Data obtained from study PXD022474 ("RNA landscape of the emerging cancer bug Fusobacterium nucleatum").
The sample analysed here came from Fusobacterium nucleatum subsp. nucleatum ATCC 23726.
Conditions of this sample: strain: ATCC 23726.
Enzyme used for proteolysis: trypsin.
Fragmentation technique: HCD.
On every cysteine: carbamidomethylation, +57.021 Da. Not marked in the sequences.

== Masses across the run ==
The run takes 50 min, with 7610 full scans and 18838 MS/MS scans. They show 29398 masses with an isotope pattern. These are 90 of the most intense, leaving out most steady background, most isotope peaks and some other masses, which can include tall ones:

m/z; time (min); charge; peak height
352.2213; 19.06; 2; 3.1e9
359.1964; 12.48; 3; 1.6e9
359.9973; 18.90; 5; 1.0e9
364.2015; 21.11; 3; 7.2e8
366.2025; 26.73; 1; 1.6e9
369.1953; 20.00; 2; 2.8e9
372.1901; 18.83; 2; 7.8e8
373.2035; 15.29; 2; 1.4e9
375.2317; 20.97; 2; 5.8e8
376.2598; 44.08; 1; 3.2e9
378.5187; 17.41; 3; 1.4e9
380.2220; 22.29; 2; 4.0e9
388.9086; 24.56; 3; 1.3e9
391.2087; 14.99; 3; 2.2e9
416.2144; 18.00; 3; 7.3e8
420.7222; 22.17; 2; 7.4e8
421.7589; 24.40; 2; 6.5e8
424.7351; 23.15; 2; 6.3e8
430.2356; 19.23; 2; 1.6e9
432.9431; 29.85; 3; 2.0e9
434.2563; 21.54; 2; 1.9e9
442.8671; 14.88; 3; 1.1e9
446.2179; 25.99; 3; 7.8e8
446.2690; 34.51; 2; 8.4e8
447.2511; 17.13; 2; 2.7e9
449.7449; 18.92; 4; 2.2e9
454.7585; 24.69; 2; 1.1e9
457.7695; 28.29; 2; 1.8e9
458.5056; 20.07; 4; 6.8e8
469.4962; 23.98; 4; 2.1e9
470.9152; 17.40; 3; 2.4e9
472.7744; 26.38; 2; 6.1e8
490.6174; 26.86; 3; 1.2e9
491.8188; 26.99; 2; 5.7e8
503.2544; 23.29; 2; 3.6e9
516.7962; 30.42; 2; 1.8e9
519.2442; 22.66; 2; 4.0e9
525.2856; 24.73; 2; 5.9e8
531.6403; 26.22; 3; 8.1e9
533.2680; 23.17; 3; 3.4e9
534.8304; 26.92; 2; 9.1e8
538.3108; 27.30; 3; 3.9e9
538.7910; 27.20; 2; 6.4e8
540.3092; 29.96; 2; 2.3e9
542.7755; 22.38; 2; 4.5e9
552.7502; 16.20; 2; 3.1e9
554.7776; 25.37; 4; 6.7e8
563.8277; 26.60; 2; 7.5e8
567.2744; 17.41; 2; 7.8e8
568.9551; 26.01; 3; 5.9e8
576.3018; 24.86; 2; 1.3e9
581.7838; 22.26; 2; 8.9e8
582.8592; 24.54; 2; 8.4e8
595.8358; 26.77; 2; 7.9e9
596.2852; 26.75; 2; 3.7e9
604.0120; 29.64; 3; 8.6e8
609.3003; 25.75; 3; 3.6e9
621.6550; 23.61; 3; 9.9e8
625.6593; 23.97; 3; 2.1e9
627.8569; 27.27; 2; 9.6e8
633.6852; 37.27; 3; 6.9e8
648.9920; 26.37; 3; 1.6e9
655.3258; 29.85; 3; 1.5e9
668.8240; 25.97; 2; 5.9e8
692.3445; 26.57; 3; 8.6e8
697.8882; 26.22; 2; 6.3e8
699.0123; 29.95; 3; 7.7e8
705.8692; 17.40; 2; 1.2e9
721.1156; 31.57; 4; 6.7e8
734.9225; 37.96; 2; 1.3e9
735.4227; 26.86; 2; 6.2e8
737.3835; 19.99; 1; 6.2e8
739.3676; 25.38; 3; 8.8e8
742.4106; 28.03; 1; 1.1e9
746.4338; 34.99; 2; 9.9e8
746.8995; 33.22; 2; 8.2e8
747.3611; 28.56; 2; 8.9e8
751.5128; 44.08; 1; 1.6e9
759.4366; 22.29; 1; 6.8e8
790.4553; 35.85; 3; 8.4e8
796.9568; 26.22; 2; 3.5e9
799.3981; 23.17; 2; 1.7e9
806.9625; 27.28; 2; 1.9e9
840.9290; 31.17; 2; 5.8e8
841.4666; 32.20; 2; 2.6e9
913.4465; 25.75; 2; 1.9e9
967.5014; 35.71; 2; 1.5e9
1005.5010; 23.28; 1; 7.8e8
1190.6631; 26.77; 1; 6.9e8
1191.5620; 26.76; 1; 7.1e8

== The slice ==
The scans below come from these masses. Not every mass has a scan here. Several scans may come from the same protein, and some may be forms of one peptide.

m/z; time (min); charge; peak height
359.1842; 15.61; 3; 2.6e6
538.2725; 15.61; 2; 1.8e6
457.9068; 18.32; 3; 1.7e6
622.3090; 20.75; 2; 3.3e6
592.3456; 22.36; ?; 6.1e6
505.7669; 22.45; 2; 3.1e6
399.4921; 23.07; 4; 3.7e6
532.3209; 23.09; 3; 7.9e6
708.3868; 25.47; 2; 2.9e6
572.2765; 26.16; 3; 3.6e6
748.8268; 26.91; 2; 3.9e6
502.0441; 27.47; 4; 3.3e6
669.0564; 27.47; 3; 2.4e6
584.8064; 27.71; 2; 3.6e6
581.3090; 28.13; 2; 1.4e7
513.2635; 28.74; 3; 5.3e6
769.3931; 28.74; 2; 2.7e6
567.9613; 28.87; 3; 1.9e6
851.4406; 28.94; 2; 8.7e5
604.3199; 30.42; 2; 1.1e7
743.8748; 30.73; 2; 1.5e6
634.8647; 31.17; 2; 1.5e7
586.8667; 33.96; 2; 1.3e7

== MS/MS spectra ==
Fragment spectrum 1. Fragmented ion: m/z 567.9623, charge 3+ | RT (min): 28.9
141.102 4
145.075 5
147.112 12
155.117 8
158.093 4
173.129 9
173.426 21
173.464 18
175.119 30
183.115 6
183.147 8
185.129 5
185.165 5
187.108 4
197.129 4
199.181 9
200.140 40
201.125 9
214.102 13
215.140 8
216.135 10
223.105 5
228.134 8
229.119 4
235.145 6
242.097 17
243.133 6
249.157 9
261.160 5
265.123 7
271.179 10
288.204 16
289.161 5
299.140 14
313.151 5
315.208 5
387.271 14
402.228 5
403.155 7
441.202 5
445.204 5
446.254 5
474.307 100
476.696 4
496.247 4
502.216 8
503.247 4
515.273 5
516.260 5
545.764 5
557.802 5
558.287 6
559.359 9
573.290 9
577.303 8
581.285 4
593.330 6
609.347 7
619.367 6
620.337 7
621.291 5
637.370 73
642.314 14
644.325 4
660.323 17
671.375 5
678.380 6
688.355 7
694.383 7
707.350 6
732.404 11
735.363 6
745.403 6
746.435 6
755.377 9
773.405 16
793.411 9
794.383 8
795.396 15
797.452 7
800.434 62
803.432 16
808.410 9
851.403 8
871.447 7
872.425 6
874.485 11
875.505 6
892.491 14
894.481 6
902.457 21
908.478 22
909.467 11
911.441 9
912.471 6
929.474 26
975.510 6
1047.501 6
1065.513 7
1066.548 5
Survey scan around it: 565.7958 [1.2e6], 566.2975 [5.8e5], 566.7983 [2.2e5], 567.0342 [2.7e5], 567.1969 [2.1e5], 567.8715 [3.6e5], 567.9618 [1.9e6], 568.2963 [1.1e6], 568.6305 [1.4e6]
Marked peaks: {"158.093": "y1-NH3", "173.129": "internal SL-CO", "175.119": "y1", "183.115": "internal SL-H2O", "187.108": "internal SV", "201.125": "internal SL", "215.140": "internal LE-CO", "216.135": "b2", "229.119": "internal VE", "243.133": "internal LE", "271.179": "y2-NH3", "288.204": "y2", "315.208": "b3", "387.271": "y3", "474.307": "y4", "573.290": "b5", "619.367": "y5-H2O", "620.337": "y5-NH3", "637.370": "y5", "642.314": "b6-H2O", "660.323": "b6", "735.363": "y12-NH3++", "755.377": "b13-H2O++", "773.405": "b7", "800.434": "y6", "902.457": "b8", "929.474": "y7", "1047.501": "b9-H2O", "1065.513": "b9"}
Candidate: SKVEESLEYYSVLR (99%)
Source protein: GTPase Der (der, D5RC56)

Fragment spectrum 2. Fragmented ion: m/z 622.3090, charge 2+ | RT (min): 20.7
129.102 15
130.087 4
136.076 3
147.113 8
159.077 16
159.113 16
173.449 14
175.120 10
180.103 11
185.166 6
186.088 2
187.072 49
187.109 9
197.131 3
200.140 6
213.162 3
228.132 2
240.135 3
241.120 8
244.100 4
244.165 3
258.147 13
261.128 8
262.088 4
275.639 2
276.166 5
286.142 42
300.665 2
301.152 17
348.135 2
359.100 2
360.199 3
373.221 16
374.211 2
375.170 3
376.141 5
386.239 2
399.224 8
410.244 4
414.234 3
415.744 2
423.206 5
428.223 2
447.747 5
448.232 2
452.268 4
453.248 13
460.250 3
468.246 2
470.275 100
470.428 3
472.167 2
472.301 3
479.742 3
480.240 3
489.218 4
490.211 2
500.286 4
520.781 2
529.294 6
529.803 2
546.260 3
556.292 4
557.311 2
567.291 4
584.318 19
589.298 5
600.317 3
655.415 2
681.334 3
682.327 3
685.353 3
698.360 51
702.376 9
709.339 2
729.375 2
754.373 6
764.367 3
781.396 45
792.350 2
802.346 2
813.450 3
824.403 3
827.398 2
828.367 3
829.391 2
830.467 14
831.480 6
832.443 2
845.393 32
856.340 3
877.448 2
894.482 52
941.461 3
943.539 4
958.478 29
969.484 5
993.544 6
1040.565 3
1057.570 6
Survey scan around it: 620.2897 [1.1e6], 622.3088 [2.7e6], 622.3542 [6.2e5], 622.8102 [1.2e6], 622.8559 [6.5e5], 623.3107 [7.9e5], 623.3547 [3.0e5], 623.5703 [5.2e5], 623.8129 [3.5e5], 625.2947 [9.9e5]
Marked peaks: {"159.077": "a2", "175.120": "y1", "185.166": "internal VL-CO", "187.072": "b2", "213.162": "internal VL", "258.147": "a3", "261.128": "internal LM[Oxidation]", "262.088": "internal M[Oxidation]N", "276.166": "y2", "286.142": "b3", "360.199": "internal VLM[Oxidation]", "373.221": "y3", "375.170": "internal LM[Oxidation]N", "399.224": "b4", "423.206": "y7++", "447.747": "y8-CH4SO++", "452.268": "y4-H2O", "453.248": "y4-NH3", "470.275": "y4", "479.742": "y8++", "480.240": "y8++ isotope", "546.260": "b5", "556.292": "y10-NH3++", "567.291": "y5-NH3", "584.318": "y5", "681.334": "y6-NH3", "698.360": "y6", "781.396": "y7-CH4SO", "827.398": "y7-H2O", "828.367": "y7-NH3", "845.393": "y7", "894.482": "y8-CH4SO", "941.461": "y8-NH3", "958.478": "y8", "993.544": "y9-CH4SO"}
Candidate: DAVLM[Oxidation]NNPPTR (99%)
Source protein: GTPase Der (der, D5RC56)

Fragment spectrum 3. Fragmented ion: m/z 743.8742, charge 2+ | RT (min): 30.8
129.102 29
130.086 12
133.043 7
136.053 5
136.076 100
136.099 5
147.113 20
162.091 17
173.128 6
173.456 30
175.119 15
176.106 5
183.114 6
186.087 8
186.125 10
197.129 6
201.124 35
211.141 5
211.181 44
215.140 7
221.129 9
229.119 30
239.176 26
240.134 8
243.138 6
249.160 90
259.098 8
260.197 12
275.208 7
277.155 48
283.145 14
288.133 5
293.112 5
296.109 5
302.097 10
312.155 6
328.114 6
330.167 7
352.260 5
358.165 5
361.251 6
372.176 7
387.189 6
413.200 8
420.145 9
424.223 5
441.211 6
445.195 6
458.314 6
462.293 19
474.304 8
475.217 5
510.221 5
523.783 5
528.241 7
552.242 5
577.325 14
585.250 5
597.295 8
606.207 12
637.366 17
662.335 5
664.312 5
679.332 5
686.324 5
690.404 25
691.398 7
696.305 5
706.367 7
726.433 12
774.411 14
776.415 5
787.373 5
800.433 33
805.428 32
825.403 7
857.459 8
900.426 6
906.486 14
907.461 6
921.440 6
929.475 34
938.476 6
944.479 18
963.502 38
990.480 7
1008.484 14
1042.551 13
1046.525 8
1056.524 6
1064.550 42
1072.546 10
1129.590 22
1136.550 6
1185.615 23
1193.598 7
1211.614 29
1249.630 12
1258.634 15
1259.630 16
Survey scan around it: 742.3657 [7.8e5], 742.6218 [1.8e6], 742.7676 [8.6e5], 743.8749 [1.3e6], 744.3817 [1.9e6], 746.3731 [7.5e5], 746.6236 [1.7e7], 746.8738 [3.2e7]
Compared with scan 1, this peptide measures about 215.13 Da lighter. Recurring here: that scan's y1, y4, y5, y6 and y7. Shifted by that mass: scan 1's b5 to 358.165 (b3 here), b6 to 445.195 (b4 here).
Marked peaks: {"136.076": "immonium Y", "175.119": "y1", "201.124": "a2", "229.119": "b2", "330.167": "a3", "358.165": "b3", "445.195": "b4", "474.304": "y4", "637.366": "y5", "800.433": "y6", "929.475": "y7", "1042.551": "y8", "1129.590": "y9", "1258.634": "y10", "1259.630": "y10 isotope"}
Candidate: VEESLEYYSVLR (99%)
Source protein: GTPase Der (der, D5RC56)

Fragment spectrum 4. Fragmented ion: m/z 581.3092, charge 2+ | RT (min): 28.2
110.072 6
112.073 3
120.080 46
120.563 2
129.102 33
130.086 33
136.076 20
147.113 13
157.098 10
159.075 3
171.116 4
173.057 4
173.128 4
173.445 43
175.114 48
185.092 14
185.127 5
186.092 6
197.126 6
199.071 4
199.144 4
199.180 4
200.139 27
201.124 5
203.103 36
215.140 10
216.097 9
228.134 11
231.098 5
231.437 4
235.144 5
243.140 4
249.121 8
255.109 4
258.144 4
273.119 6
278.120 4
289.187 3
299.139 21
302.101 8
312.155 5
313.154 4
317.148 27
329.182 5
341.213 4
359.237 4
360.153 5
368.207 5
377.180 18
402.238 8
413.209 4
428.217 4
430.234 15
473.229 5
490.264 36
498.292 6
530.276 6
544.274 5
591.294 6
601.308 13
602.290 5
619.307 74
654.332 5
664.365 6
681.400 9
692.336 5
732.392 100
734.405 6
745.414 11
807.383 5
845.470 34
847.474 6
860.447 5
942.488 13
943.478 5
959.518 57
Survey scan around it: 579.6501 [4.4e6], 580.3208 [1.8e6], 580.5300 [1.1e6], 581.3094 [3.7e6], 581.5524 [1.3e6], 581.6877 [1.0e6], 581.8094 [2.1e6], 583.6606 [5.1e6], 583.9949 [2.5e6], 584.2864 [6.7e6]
Marked peaks: {"173.128": "internal IS-CO", "185.092": "b2-H2O", "200.139": "internal NL-CO", "201.124": "internal IS", "203.103": "b2", "216.097": "internal TN", "228.134": "internal NL", "273.119": "y2-NH3", "299.139": "b3-H2O", "317.148": "b3", "329.182": "internal TNL", "360.153": "y3-NH3", "377.180": "y3", "402.238": "a4", "413.209": "b4-NH3", "430.234": "b4", "490.264": "y4", "602.290": "y5-NH3", "619.307": "y5", "732.392": "y6", "845.470": "y7", "942.488": "y8-NH3", "959.518": "y8"}
Candidate: TTNLLEISDR (99%)
Source protein: GTPase Der (der, D5RC56)

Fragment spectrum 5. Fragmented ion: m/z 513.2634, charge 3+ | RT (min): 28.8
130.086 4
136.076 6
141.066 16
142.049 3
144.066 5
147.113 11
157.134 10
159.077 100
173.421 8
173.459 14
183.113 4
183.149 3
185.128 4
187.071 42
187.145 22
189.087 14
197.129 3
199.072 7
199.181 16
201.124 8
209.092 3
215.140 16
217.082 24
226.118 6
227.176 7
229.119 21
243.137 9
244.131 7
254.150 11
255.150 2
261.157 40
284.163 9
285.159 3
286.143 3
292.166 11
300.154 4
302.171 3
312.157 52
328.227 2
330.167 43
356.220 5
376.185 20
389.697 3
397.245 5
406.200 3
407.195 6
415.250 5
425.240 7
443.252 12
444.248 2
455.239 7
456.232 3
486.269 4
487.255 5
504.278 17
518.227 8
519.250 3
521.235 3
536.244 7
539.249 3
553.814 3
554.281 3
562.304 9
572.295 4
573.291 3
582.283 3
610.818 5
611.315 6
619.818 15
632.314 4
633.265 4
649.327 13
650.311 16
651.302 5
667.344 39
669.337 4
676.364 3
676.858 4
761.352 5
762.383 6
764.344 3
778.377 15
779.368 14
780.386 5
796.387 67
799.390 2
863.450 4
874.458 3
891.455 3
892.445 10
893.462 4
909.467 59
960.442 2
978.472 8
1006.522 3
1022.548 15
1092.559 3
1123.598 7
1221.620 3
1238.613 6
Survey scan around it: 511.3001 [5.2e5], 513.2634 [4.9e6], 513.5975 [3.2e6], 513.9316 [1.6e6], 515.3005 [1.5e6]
Marked peaks: {"130.086": "y1-NH3", "136.076": "immonium Y", "147.113": "y1", "157.134": "internal AI-CO", "159.077": "a2", "185.128": "internal AI", "187.071": "b2", "187.145": "internal TL-CO", "189.087": "internal DT-CO", "197.129": "internal TL-H2O", "199.072": "internal DT-H2O", "199.181": "internal LI-CO", "201.124": "internal ID-CO", "215.140": "internal TL", "217.082": "internal DT", "227.176": "internal LI", "229.119": "internal ID", "244.131": "y2-NH3", "261.157": "y2", "292.166": "internal YK", "300.154": "b3", "312.157": "internal IDT-H2O", "330.167": "internal IDT", "356.220": "internal LIE", "376.185": "y3", "406.200": "internal IEY", "407.195": "internal YKD", "443.252": "internal IDTL", "455.239": "y7++", "486.269": "y4-H2O", "487.255": "y4-NH3", "504.278": "y4", "521.235": "internal YKDN", "562.304": "y9++", "573.291": "b10-NH3++", "610.818": "y10-H2O++", "611.315": "y10-H2O++ isotope", "619.818": "y10++", "649.327": "y5-H2O", "650.311": "y5-NH3", "667.344": "y5", "676.364": "y11++", "778.377": "y6-H2O", "779.368": "y6-NH3", "796.387": "y6", "891.455": "y7-H2O", "892.445": "y7-NH3", "909.467": "y7", "1022.548": "y8", "1123.598": "y9", "1238.613": "y10"}
Candidate: DAIDTLIEYKDNK (99%)
Source protein: GTPase Der (der, D5RC56)

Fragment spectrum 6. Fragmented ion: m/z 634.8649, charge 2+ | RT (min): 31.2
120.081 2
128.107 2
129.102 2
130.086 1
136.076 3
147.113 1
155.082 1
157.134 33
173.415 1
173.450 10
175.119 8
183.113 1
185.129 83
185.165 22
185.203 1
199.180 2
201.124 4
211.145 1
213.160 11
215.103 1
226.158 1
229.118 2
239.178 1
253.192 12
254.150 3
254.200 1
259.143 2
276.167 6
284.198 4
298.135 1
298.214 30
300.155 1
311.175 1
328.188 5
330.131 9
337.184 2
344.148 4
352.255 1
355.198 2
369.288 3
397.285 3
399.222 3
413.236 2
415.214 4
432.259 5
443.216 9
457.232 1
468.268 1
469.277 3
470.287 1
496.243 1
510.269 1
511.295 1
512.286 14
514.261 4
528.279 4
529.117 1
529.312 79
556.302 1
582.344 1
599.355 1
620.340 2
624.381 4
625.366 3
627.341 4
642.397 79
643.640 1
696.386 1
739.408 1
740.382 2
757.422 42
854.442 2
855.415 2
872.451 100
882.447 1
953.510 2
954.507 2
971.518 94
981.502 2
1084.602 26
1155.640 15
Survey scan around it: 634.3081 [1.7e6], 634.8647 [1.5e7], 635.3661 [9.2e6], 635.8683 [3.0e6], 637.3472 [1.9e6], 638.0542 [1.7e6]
Marked peaks: {"155.082": "internal PG", "157.134": "a2", "175.119": "y1", "183.113": "internal VT-H2O", "185.129": "b2", "185.165": "internal IV-CO", "201.124": "internal VT", "211.145": "internal LP", "213.160": "internal IV", "215.103": "internal VD", "229.118": "internal DL", "254.150": "internal PGV", "259.143": "y2-NH3", "276.167": "y2", "284.198": "internal AIV", "298.214": "b3", "328.188": "internal IVD", "330.131": "internal VDD", "344.148": "internal DDL", "355.198": "internal PGVT", "369.288": "a4", "397.285": "b4", "399.222": "internal AIVD", "432.259": "y4", "443.216": "internal IVDD", "512.286": "y5-NH3", "529.312": "y5", "624.381": "y6-H2O", "625.366": "y6-NH3", "627.341": "b6", "642.397": "y6", "739.408": "y7-H2O", "757.422": "y7", "854.442": "y8-H2O", "855.415": "y8-NH3", "872.451": "y8", "953.510": "y9-H2O", "954.507": "y9-H2O isotope", "971.518": "y9", "1084.602": "y10", "1155.640": "y11"}
Candidate: IAIVDDLPGVTR (99%)
Source protein: GTPase Der (der, D5RC56)

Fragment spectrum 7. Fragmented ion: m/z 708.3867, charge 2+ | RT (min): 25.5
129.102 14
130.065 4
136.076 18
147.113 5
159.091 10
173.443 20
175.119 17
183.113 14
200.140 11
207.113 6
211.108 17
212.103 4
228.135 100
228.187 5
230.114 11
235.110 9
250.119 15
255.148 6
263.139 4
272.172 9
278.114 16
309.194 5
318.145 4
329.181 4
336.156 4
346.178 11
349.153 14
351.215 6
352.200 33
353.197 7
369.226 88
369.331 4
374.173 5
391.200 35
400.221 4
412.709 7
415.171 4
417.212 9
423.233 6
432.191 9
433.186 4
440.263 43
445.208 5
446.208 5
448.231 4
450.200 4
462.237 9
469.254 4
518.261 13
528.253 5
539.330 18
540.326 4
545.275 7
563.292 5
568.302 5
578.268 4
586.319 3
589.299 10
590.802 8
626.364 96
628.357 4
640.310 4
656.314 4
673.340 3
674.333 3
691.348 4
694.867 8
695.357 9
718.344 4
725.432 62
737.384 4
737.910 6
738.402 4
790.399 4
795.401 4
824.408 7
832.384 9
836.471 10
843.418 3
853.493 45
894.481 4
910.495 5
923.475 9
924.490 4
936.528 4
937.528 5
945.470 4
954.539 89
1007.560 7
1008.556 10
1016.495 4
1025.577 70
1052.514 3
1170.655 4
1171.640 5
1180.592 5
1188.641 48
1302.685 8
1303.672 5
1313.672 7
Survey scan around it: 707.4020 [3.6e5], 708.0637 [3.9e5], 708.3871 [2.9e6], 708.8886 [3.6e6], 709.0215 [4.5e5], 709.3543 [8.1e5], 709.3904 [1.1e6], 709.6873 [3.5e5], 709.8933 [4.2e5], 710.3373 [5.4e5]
Marked peaks: {"136.076": "immonium Y", "175.119": "y1", "200.140": "a2", "207.113": "internal YA-CO", "211.108": "b2-NH3", "212.103": "internal TQ-H2O", "228.135": "b2", "230.114": "internal TQ", "235.110": "internal YA", "250.119": "internal NY-CO", "255.148": "y2-NH3", "272.172": "y2", "278.114": "internal NY", "318.145": "internal YAT-H2O", "329.181": "internal TQV", "336.156": "internal YAT", "349.153": "internal NYA", "351.215": "y3-H2O", "352.200": "y3-NH3", "369.226": "y3", "374.173": "b3-NH3", "391.200": "b3", "400.221": "internal ATQV", "423.233": "y4-NH3", "440.263": "y4", "445.208": "b4-NH3", "450.200": "internal NYAT", "462.237": "b4", "539.330": "y5", "545.275": "b5-H2O", "626.364": "y6", "673.340": "b6-H2O", "691.348": "b6", "725.432": "y7", "836.471": "y8-NH3", "853.493": "y8", "936.528": "y9-H2O", "937.528": "y9-H2O isotope", "954.539": "y9", "1007.560": "y10-H2O", "1008.556": "y10-NH3", "1025.577": "y10", "1188.641": "y11", "1302.685": "y12"}
Candidate: INYATQVSVAPPR (99%)
Source protein: GTPase Der (der, D5RC56)

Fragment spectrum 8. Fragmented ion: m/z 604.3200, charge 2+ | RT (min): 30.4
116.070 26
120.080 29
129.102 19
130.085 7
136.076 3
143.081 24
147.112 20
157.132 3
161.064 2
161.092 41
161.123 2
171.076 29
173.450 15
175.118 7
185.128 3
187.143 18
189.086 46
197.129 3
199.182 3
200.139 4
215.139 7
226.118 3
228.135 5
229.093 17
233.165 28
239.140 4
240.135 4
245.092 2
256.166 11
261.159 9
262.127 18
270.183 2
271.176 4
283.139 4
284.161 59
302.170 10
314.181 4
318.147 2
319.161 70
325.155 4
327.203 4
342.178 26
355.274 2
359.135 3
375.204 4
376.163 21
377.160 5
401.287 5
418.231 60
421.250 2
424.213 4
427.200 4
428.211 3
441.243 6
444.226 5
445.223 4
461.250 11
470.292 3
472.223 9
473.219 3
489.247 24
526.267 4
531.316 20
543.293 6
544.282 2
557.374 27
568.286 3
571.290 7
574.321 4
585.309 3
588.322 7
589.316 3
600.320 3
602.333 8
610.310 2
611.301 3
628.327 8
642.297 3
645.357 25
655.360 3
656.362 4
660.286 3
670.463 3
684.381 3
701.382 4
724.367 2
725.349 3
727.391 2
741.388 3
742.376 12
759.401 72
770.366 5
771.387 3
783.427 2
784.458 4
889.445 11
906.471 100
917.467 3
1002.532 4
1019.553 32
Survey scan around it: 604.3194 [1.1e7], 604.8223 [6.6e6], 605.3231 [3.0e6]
Marked peaks: {"120.080": "immonium F", "129.102": "y1-H2O", "130.085": "y1-NH3", "147.112": "y1", "161.092": "a2", "171.076": "b2-H2O", "187.143": "internal TL-CO", "189.086": "b2", "197.129": "internal TL-H2O", "200.139": "internal NL-CO", "215.139": "internal TL", "228.135": "internal NL", "229.093": "internal NN", "233.165": "internal LF-CO", "261.159": "internal LF", "270.183": "internal LVG", "284.161": "b3-H2O", "302.170": "b3", "314.181": "y6-H2O++", "319.161": "y3", "327.203": "internal NLV", "342.178": "internal NNL", "375.204": "internal LFN", "376.163": "internal FNN", "418.231": "y4", "441.243": "internal NNLV", "445.223": "y8-NH3++", "489.247": "internal LFNN", "531.316": "y5", "628.327": "y6-NH3", "645.357": "y6", "741.388": "y7-H2O", "742.376": "y7-NH3", "759.401": "y7", "889.445": "y8-NH3", "906.471": "y8", "1002.532": "y9-NH3", "1019.553": "y9"}
Candidate: STLFNNLVGDK (99%)
Source protein: GTPase Der (der, D5RC56)
Likely also present: KLLDQGQAGDNIGVLLR, charge 3, m/z 604.01; its peaks: y1 175.118, b3 355.274, y3 401.287, y5 557.374, y6 670.463

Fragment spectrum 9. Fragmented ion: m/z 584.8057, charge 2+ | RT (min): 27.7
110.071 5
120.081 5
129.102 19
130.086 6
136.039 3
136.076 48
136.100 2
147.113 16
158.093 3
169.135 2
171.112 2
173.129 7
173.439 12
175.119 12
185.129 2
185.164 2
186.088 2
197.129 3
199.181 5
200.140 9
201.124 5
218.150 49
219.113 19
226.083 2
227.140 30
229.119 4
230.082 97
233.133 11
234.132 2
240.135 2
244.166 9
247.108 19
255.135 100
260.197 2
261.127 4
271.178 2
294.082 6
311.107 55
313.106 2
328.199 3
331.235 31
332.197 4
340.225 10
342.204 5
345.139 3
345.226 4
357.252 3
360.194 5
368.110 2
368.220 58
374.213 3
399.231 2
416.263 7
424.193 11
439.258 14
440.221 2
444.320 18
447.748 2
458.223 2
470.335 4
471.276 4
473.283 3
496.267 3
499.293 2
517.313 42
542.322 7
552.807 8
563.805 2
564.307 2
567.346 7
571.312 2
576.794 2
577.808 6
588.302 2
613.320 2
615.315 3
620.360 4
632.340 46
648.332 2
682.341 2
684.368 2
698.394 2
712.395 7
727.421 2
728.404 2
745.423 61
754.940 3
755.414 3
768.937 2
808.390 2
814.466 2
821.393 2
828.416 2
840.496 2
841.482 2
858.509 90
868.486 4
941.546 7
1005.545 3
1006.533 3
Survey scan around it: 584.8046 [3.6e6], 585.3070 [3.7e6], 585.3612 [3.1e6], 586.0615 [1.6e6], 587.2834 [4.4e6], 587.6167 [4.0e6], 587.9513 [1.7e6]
Marked peaks: {"136.076": "immonium Y", "158.093": "y1-NH3", "175.119": "y1", "247.108": "b2-CH4SO", "271.178": "y2-NH3", "311.107": "b2", "328.199": "y3-NH3", "342.204": "internal IID", "345.226": "y3", "360.194": "b3-CH4SO", "374.213": "internal M[Oxidation]II", "416.263": "y4", "424.193": "b3", "517.313": "y5", "552.807": "precursor-CH4SO++", "588.302": "b5-CH4SO", "615.315": "y6-NH3", "632.340": "y6", "728.404": "y7-NH3", "745.423": "y7", "840.496": "y8-H2O", "841.482": "y8-NH3", "858.509": "y8", "941.546": "y9-CH4SO", "1005.545": "y9"}
Candidate: YM[Oxidation]IIDTAGIR (99%)
Source protein: GTPase Der (der, D5RC56)

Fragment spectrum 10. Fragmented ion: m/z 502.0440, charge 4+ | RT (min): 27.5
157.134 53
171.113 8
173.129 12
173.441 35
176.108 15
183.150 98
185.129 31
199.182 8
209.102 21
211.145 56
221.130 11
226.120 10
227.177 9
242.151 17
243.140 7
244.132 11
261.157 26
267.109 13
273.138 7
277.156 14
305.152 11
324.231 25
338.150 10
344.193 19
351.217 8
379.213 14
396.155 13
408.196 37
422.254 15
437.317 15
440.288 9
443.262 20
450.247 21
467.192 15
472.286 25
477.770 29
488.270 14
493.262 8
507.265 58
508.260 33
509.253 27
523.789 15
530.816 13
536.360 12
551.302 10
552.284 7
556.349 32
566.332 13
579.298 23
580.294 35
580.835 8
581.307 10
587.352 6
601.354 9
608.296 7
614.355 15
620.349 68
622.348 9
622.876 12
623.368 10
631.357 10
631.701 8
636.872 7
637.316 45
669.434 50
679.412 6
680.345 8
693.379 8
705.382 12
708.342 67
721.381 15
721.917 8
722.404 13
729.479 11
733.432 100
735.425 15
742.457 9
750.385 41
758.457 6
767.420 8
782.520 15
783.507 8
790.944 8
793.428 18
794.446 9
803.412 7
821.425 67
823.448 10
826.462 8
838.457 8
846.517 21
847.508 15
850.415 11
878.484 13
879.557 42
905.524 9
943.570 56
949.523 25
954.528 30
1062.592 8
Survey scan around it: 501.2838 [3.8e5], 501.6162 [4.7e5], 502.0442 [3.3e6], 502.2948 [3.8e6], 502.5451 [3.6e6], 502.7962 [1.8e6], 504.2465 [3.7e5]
Marked peaks: {"157.134": "a2", "185.129": "b2", "242.151": "b3", "244.132": "y2-NH3", "261.157": "y2", "324.231": "internal PII", "338.150": "internal AHE", "344.193": "y3-CH4SO", "379.213": "internal GIAH", "396.155": "internal HEE", "408.196": "y3", "437.317": "internal PIII", "440.288": "y8-CH4SO++", "443.262": "y4-CH4SO", "467.192": "internal AHEE", "472.286": "y8++", "507.265": "y4", "556.349": "y5-CH4SO", "620.349": "y5", "631.357": "y17+++", "636.872": "b12++", "669.434": "y6-CH4SO", "721.917": "y12++", "733.432": "y6", "782.520": "y7-CH4SO", "793.428": "a8", "803.412": "b8-H2O", "821.425": "b8", "846.517": "y7", "943.570": "y8", "1062.592": "b10"}
Candidate: IAGIAHEELKPIIIVM[Oxidation]NK (99%)
Source protein: GTPase Der (der, D5RC56)

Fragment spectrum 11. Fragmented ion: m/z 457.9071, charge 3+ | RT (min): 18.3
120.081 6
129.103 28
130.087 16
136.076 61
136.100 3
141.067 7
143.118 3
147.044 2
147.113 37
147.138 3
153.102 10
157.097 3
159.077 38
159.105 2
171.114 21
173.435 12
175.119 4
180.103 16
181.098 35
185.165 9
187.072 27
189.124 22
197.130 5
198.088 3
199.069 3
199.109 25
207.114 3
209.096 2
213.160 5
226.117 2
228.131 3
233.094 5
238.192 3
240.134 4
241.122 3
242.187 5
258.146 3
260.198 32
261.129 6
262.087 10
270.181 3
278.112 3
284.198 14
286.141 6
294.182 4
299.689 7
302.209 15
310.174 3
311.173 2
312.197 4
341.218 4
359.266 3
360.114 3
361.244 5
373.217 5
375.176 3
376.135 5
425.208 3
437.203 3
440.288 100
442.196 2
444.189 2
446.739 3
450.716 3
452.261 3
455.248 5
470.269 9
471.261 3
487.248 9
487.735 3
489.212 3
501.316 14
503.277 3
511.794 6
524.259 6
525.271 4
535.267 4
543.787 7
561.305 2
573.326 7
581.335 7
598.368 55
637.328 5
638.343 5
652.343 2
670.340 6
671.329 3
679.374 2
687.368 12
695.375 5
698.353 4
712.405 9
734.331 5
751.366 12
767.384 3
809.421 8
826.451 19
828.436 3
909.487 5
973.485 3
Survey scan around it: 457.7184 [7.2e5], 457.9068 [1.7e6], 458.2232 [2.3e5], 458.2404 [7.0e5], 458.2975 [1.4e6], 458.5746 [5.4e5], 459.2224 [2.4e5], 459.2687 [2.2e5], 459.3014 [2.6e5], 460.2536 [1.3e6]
Compared with scan 2, the neutral mass is about 128.10 Da heavier. The peaks in common include that scan's b2 and b3. Moved by the same mass: that scan's y3 to 501.316 (y4 here), y4 to 598.368 (y5 here), y5 to 712.405 (y6 here), y6 to 826.451 (y7 here), y7 to 973.485 (y8 here).
Marked peaks: {"129.103": "y1-H2O", "130.087": "y1-NH3", "147.113": "y1", "159.077": "a2", "187.072": "b2", "258.146": "a3", "284.198": "internal AVL", "286.141": "b3", "299.689": "y5++", "452.261": "internal PPTR", "455.248": "y8-CH4SO++", "487.248": "y8++", "489.212": "internal LM[Oxidation]NN", "501.316": "y4", "511.794": "y9-CH4SO++", "535.267": "y9-NH3++", "543.787": "y9++", "581.335": "y5-NH3", "598.368": "y5", "695.375": "y6-NH3", "712.405": "y6", "809.421": "y7-NH3", "826.451": "y7", "909.487": "y8-CH4SO", "973.485": "y8"}
Candidate: DAVLM[Oxidation]NNPPTRK (99%)
Source protein: GTPase Der (der, D5RC56)

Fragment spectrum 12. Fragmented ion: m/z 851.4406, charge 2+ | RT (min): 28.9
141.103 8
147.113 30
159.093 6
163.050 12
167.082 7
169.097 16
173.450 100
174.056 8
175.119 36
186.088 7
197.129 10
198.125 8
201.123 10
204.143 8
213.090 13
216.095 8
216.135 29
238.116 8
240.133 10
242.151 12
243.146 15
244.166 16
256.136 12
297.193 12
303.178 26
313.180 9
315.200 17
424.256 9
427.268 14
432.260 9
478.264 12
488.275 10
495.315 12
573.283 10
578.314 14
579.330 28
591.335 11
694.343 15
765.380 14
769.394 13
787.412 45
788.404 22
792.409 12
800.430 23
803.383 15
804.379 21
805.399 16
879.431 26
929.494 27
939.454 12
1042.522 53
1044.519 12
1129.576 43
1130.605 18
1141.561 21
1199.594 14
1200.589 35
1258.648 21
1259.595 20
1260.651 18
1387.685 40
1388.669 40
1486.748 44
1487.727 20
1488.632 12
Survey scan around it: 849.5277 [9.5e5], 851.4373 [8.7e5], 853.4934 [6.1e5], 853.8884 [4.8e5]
Same neutral mass as scan 1, at another charge and at about the same time. Recurring here: scan 1's b2, b3, b5, y1 and y6.
Marked peaks: {"175.119": "y1", "198.125": "b2-H2O", "216.135": "b2", "297.193": "b3-H2O", "315.200": "b3", "573.283": "b5", "694.343": "y11++", "800.430": "y6", "1129.576": "y9", "1258.648": "y10", "1387.685": "y11", "1486.748": "y12"}
Candidate: SKVEESLEYYSVLR (90%)
Source protein: GTPase Der (der, D5RC56)

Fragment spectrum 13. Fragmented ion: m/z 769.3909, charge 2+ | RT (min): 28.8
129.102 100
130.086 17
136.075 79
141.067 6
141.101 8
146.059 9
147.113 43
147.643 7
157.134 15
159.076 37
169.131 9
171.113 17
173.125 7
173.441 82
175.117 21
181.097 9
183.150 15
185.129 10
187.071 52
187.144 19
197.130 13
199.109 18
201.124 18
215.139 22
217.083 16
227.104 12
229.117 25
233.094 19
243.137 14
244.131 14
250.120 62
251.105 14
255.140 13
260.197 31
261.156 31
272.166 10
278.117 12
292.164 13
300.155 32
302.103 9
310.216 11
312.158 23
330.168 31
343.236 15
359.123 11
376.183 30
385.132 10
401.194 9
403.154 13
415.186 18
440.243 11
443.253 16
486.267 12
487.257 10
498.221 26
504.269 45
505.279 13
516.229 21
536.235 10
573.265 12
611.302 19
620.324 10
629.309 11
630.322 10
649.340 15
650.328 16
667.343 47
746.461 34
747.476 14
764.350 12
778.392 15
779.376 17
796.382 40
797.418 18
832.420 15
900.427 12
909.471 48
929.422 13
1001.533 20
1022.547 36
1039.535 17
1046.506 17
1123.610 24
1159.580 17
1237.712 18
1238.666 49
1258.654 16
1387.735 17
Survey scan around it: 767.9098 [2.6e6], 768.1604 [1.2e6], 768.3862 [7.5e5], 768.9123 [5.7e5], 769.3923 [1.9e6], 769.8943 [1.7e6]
Same neutral mass as scan 5, in a different charge state and at about the same time. Recurring here: scan 5's y2, y3, y4, y5, y6, y7, y8 and y9.
Marked peaks: {"129.102": "y1-H2O", "130.086": "y1-NH3", "136.075": "immonium Y", "147.113": "y1", "159.076": "a2", "187.071": "b2", "244.131": "y2-NH3", "261.156": "y2", "300.155": "b3", "330.168": "internal IDT", "376.183": "y3", "415.186": "b4", "443.253": "internal IDTL", "486.267": "y4-H2O", "487.257": "y4-NH3", "498.221": "b5-H2O", "504.269": "y4", "516.229": "b5", "536.235": "internal EYKD", "611.302": "b6-H2O", "629.309": "b6", "630.322": "b11-H2O++", "649.340": "y5-H2O", "667.343": "y5", "796.382": "y6", "909.471": "y7", "1022.547": "y8", "1123.610": "y9"}
Candidate: DAIDTLIEYKDNK (99%)
Source protein: GTPase Der (der, D5RC56)

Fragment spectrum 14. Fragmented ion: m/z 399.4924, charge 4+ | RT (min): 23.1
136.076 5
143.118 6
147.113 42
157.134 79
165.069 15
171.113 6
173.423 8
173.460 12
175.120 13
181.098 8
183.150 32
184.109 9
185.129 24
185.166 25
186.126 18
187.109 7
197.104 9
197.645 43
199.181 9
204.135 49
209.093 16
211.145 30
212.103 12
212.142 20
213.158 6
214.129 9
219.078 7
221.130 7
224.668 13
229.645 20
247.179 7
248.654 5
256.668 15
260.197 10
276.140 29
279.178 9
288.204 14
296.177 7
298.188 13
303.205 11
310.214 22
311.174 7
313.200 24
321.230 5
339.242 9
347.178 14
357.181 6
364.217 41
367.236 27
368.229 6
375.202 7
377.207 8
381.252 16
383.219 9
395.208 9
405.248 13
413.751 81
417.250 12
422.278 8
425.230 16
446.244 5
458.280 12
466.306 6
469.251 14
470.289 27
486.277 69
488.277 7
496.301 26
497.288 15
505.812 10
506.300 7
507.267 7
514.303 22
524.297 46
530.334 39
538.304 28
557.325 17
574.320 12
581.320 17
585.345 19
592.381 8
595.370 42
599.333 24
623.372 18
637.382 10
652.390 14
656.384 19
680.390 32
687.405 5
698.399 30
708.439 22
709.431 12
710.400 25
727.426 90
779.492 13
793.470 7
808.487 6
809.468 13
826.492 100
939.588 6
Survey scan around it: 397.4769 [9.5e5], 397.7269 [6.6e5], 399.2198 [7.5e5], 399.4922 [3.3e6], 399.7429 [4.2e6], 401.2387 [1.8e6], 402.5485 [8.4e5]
Marked peaks: {"147.113": "y1", "186.126": "y2-H2O", "187.109": "y2-NH3", "204.135": "y2", "212.142": "b2-CH4SO", "276.140": "b2", "303.205": "y3", "310.214": "internal PIV", "311.174": "internal PNV", "313.200": "internal VGR", "339.242": "internal KPI", "364.217": "y7++", "381.252": "internal PIVA", "413.751": "y8++", "417.250": "y4", "422.278": "b4-CH4SO", "425.230": "internal GRPN", "458.280": "a4", "469.251": "b4-NH3", "470.289": "y9++", "486.277": "b4", "505.812": "y10++", "514.303": "y5", "585.345": "b5", "656.384": "b6", "710.400": "y7-NH3", "727.426": "y7", "809.468": "y8-NH3", "826.492": "y8", "939.588": "y9"}
Candidate: M[Oxidation]KPIVAIVGRPNVGK (99%)
Source protein: GTPase Der (der, D5RC56)

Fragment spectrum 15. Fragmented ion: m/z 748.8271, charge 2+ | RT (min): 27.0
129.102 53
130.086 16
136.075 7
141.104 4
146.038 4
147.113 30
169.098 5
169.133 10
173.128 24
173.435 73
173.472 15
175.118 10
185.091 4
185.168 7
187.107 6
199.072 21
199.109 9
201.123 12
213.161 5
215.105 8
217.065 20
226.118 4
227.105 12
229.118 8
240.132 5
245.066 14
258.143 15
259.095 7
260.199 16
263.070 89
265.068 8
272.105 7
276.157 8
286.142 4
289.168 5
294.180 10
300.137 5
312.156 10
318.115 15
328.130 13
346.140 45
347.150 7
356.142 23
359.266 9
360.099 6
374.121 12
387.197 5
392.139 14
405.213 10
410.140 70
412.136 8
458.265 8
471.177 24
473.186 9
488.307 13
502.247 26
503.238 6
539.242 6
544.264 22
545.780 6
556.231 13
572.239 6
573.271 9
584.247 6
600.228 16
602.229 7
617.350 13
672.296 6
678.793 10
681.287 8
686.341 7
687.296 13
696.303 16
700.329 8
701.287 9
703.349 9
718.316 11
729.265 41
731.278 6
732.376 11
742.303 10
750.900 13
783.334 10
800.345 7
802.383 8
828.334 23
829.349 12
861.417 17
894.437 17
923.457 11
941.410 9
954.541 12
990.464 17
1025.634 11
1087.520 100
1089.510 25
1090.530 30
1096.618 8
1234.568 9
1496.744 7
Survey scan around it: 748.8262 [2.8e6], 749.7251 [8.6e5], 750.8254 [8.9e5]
Marked peaks: {"129.102": "y1-H2O", "130.086": "y1-NH3", "147.113": "y1", "199.072": "b2-CH4SO", "260.199": "y2", "263.070": "b2", "346.140": "b3-CH4SO", "359.266": "y3", "374.121": "internal EED", "410.140": "b3", "473.186": "internal DEEV", "488.307": "y4", "544.264": "y9++", "572.239": "b5-CH4SO", "617.350": "y5", "732.376": "y6", "861.417": "y7", "990.464": "y8", "1087.520": "y9", "1234.568": "y10"}
Candidate: M[Oxidation]DFPEEDEEVLK (99%)
Source protein: GTPase Der (der, D5RC56)

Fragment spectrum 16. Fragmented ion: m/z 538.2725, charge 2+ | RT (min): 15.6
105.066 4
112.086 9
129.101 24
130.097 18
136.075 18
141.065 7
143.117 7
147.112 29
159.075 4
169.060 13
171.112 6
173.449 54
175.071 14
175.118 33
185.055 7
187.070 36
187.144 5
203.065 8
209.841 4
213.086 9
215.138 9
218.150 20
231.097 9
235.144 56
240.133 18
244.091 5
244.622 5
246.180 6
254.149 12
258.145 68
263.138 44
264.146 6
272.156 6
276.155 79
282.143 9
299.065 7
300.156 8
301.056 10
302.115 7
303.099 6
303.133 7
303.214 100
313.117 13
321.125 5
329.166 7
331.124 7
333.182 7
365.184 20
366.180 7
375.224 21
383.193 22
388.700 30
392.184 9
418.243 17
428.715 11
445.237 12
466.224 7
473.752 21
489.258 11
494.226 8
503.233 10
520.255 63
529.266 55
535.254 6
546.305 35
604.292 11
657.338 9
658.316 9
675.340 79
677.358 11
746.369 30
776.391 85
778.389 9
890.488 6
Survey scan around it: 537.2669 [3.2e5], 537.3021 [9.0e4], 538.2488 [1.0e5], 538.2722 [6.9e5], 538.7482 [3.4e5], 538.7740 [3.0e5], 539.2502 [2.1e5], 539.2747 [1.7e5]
Marked peaks: {"112.086": "immonium R-NH3", "143.117": "internal GL-CO", "159.075": "a2", "169.060": "b2-H2O", "171.112": "internal GL", "175.118": "y1", "187.070": "b2", "187.144": "internal LT-CO", "213.086": "internal TE-H2O", "215.138": "internal LT", "231.097": "internal TE", "244.091": "internal QD", "272.156": "a3", "282.143": "b3-H2O", "300.156": "b3", "303.214": "y2", "329.166": "y5-H2O++", "383.193": "b4-H2O", "388.700": "y6++", "418.243": "y3", "445.237": "y7++", "473.752": "y8++", "529.266": "precursor-H2O++", "546.305": "y4", "657.338": "y5-H2O", "658.316": "b6", "675.340": "y5", "776.391": "y6"}
Candidate: EGLTEQDKR (99%)
Source protein: GTPase Der (der, D5RC56)

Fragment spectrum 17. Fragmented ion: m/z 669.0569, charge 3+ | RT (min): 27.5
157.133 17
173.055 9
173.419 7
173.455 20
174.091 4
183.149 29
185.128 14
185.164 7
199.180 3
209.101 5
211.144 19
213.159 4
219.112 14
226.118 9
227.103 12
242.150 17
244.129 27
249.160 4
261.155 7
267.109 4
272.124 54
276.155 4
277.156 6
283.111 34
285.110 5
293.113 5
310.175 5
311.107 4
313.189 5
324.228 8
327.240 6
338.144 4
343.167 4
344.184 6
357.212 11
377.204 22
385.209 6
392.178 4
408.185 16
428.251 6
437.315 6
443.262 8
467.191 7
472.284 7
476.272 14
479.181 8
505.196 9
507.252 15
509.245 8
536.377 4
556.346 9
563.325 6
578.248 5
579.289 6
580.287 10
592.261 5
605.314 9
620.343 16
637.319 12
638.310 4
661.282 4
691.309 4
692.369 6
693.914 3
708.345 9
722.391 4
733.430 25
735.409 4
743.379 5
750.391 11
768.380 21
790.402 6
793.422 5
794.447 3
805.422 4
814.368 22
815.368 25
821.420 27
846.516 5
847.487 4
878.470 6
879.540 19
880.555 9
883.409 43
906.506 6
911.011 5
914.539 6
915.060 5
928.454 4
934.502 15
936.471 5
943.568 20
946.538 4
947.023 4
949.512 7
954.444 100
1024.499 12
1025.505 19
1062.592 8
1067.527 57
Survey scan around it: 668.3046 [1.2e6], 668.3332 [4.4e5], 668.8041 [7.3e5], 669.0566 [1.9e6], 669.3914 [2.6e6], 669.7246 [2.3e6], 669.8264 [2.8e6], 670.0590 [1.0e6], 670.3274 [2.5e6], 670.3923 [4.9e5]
The same neutral mass as scan 10, at another charge and at about the same time. Recurring here: scan 10's b10, y2, y3, y5, y6, y7, y8 and y8++.
Marked peaks: {"157.133": "a2", "185.128": "b2", "242.150": "b3", "244.129": "y2-NH3", "261.155": "y2", "313.189": "internal AGIA", "324.228": "internal PII", "338.144": "internal AHE", "408.185": "y3", "443.262": "y4-CH4SO", "467.191": "internal AHEE", "472.284": "y8++", "507.252": "y4", "536.377": "internal PIIIV", "556.346": "y5-CH4SO", "563.325": "b6", "620.343": "y5", "692.369": "b7", "733.430": "y6", "793.422": "a8", "821.420": "b8", "846.516": "y7", "906.506": "a9", "911.011": "y16++", "914.539": "y17-CH4SO++", "934.502": "b9", "943.568": "y8", "946.538": "y17++", "1062.592": "b10"}
Candidate: IAGIAHEELKPIIIVM[Oxidation]NK (99%)
Source protein: GTPase Der (der, D5RC56)

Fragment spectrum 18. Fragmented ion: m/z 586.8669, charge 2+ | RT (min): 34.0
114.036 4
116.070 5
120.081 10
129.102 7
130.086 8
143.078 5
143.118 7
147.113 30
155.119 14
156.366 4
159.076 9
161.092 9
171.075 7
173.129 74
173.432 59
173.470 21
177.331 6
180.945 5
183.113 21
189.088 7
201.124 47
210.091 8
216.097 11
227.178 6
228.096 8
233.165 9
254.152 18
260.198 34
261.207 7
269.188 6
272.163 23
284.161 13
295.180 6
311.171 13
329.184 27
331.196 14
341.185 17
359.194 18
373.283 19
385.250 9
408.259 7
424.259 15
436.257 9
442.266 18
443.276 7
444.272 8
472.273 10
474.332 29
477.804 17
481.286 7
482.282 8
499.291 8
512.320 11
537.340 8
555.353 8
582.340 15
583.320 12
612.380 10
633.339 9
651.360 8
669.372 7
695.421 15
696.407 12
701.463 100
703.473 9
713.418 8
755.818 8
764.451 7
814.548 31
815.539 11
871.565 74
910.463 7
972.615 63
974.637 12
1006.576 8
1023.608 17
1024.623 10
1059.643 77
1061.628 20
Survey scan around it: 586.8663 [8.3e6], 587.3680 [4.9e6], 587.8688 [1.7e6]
Marked peaks: {"129.102": "y1-H2O", "130.086": "y1-NH3", "147.113": "y1", "159.076": "internal TG", "161.092": "internal ST-CO", "173.129": "a2", "183.113": "b2-H2O", "189.088": "internal ST", "201.124": "b2", "216.097": "internal NT", "227.178": "internal LL", "254.152": "internal TGL-H2O", "260.198": "y2", "272.163": "internal TGL", "284.161": "b3-H2O", "311.171": "internal LNT-H2O", "329.184": "internal LNT", "341.185": "b4-H2O", "359.194": "b4", "373.283": "y3", "442.266": "internal LLNT", "472.273": "b5", "474.332": "y4", "477.804": "y9-H2O++", "701.463": "y6", "814.548": "y7", "871.565": "y8", "972.615": "y9", "1059.643": "y10"}
Candidate: ISTGLLNTILK (99%)
Source protein: GTPase Der (der, D5RC56)

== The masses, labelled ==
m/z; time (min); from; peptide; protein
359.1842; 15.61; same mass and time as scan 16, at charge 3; EGLTEQDKR; der
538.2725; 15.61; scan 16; EGLTEQDKR; der
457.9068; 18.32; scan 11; DAVLM[Oxidation]NNPPTRK; der
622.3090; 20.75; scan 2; DAVLM[Oxidation]NNPPTR; der
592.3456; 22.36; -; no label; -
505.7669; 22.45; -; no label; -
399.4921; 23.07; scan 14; M[Oxidation]KPIVAIVGRPNVGK; der
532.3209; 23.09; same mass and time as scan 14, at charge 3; M[Oxidation]KPIVAIVGRPNVGK; der
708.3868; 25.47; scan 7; INYATQVSVAPPR; der
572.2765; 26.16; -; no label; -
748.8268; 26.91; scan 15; M[Oxidation]DFPEEDEEVLK; der
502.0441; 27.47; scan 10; IAGIAHEELKPIIIVM[Oxidation]NK; der
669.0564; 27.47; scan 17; IAGIAHEELKPIIIVM[Oxidation]NK; der
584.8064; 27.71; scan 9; YM[Oxidation]IIDTAGIR; der
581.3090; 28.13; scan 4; TTNLLEISDR; der
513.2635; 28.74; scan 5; DAIDTLIEYKDNK; der
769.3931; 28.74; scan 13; DAIDTLIEYKDNK; der
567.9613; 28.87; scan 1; SKVEESLEYYSVLR; der
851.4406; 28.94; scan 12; SKVEESLEYYSVLR; der
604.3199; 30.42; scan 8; STLFNNLVGDK; der
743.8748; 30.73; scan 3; VEESLEYYSVLR; der
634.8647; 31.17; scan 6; IAIVDDLPGVTR; der
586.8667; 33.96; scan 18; ISTGLLNTILK; der

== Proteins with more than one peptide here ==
- Scans 1, 2, 3, 4, 5, 6, 7, 8, 9, 10, 11, 12, 13, 14, 15, 16, 17 and 18: 15 peptides of GTPase Der (der, D5RC56). These scans cover residues 1-38, 167-178, 213-235, 238-251, 270-296, 338-347, 356-378 and 384-396 of its 440 residues.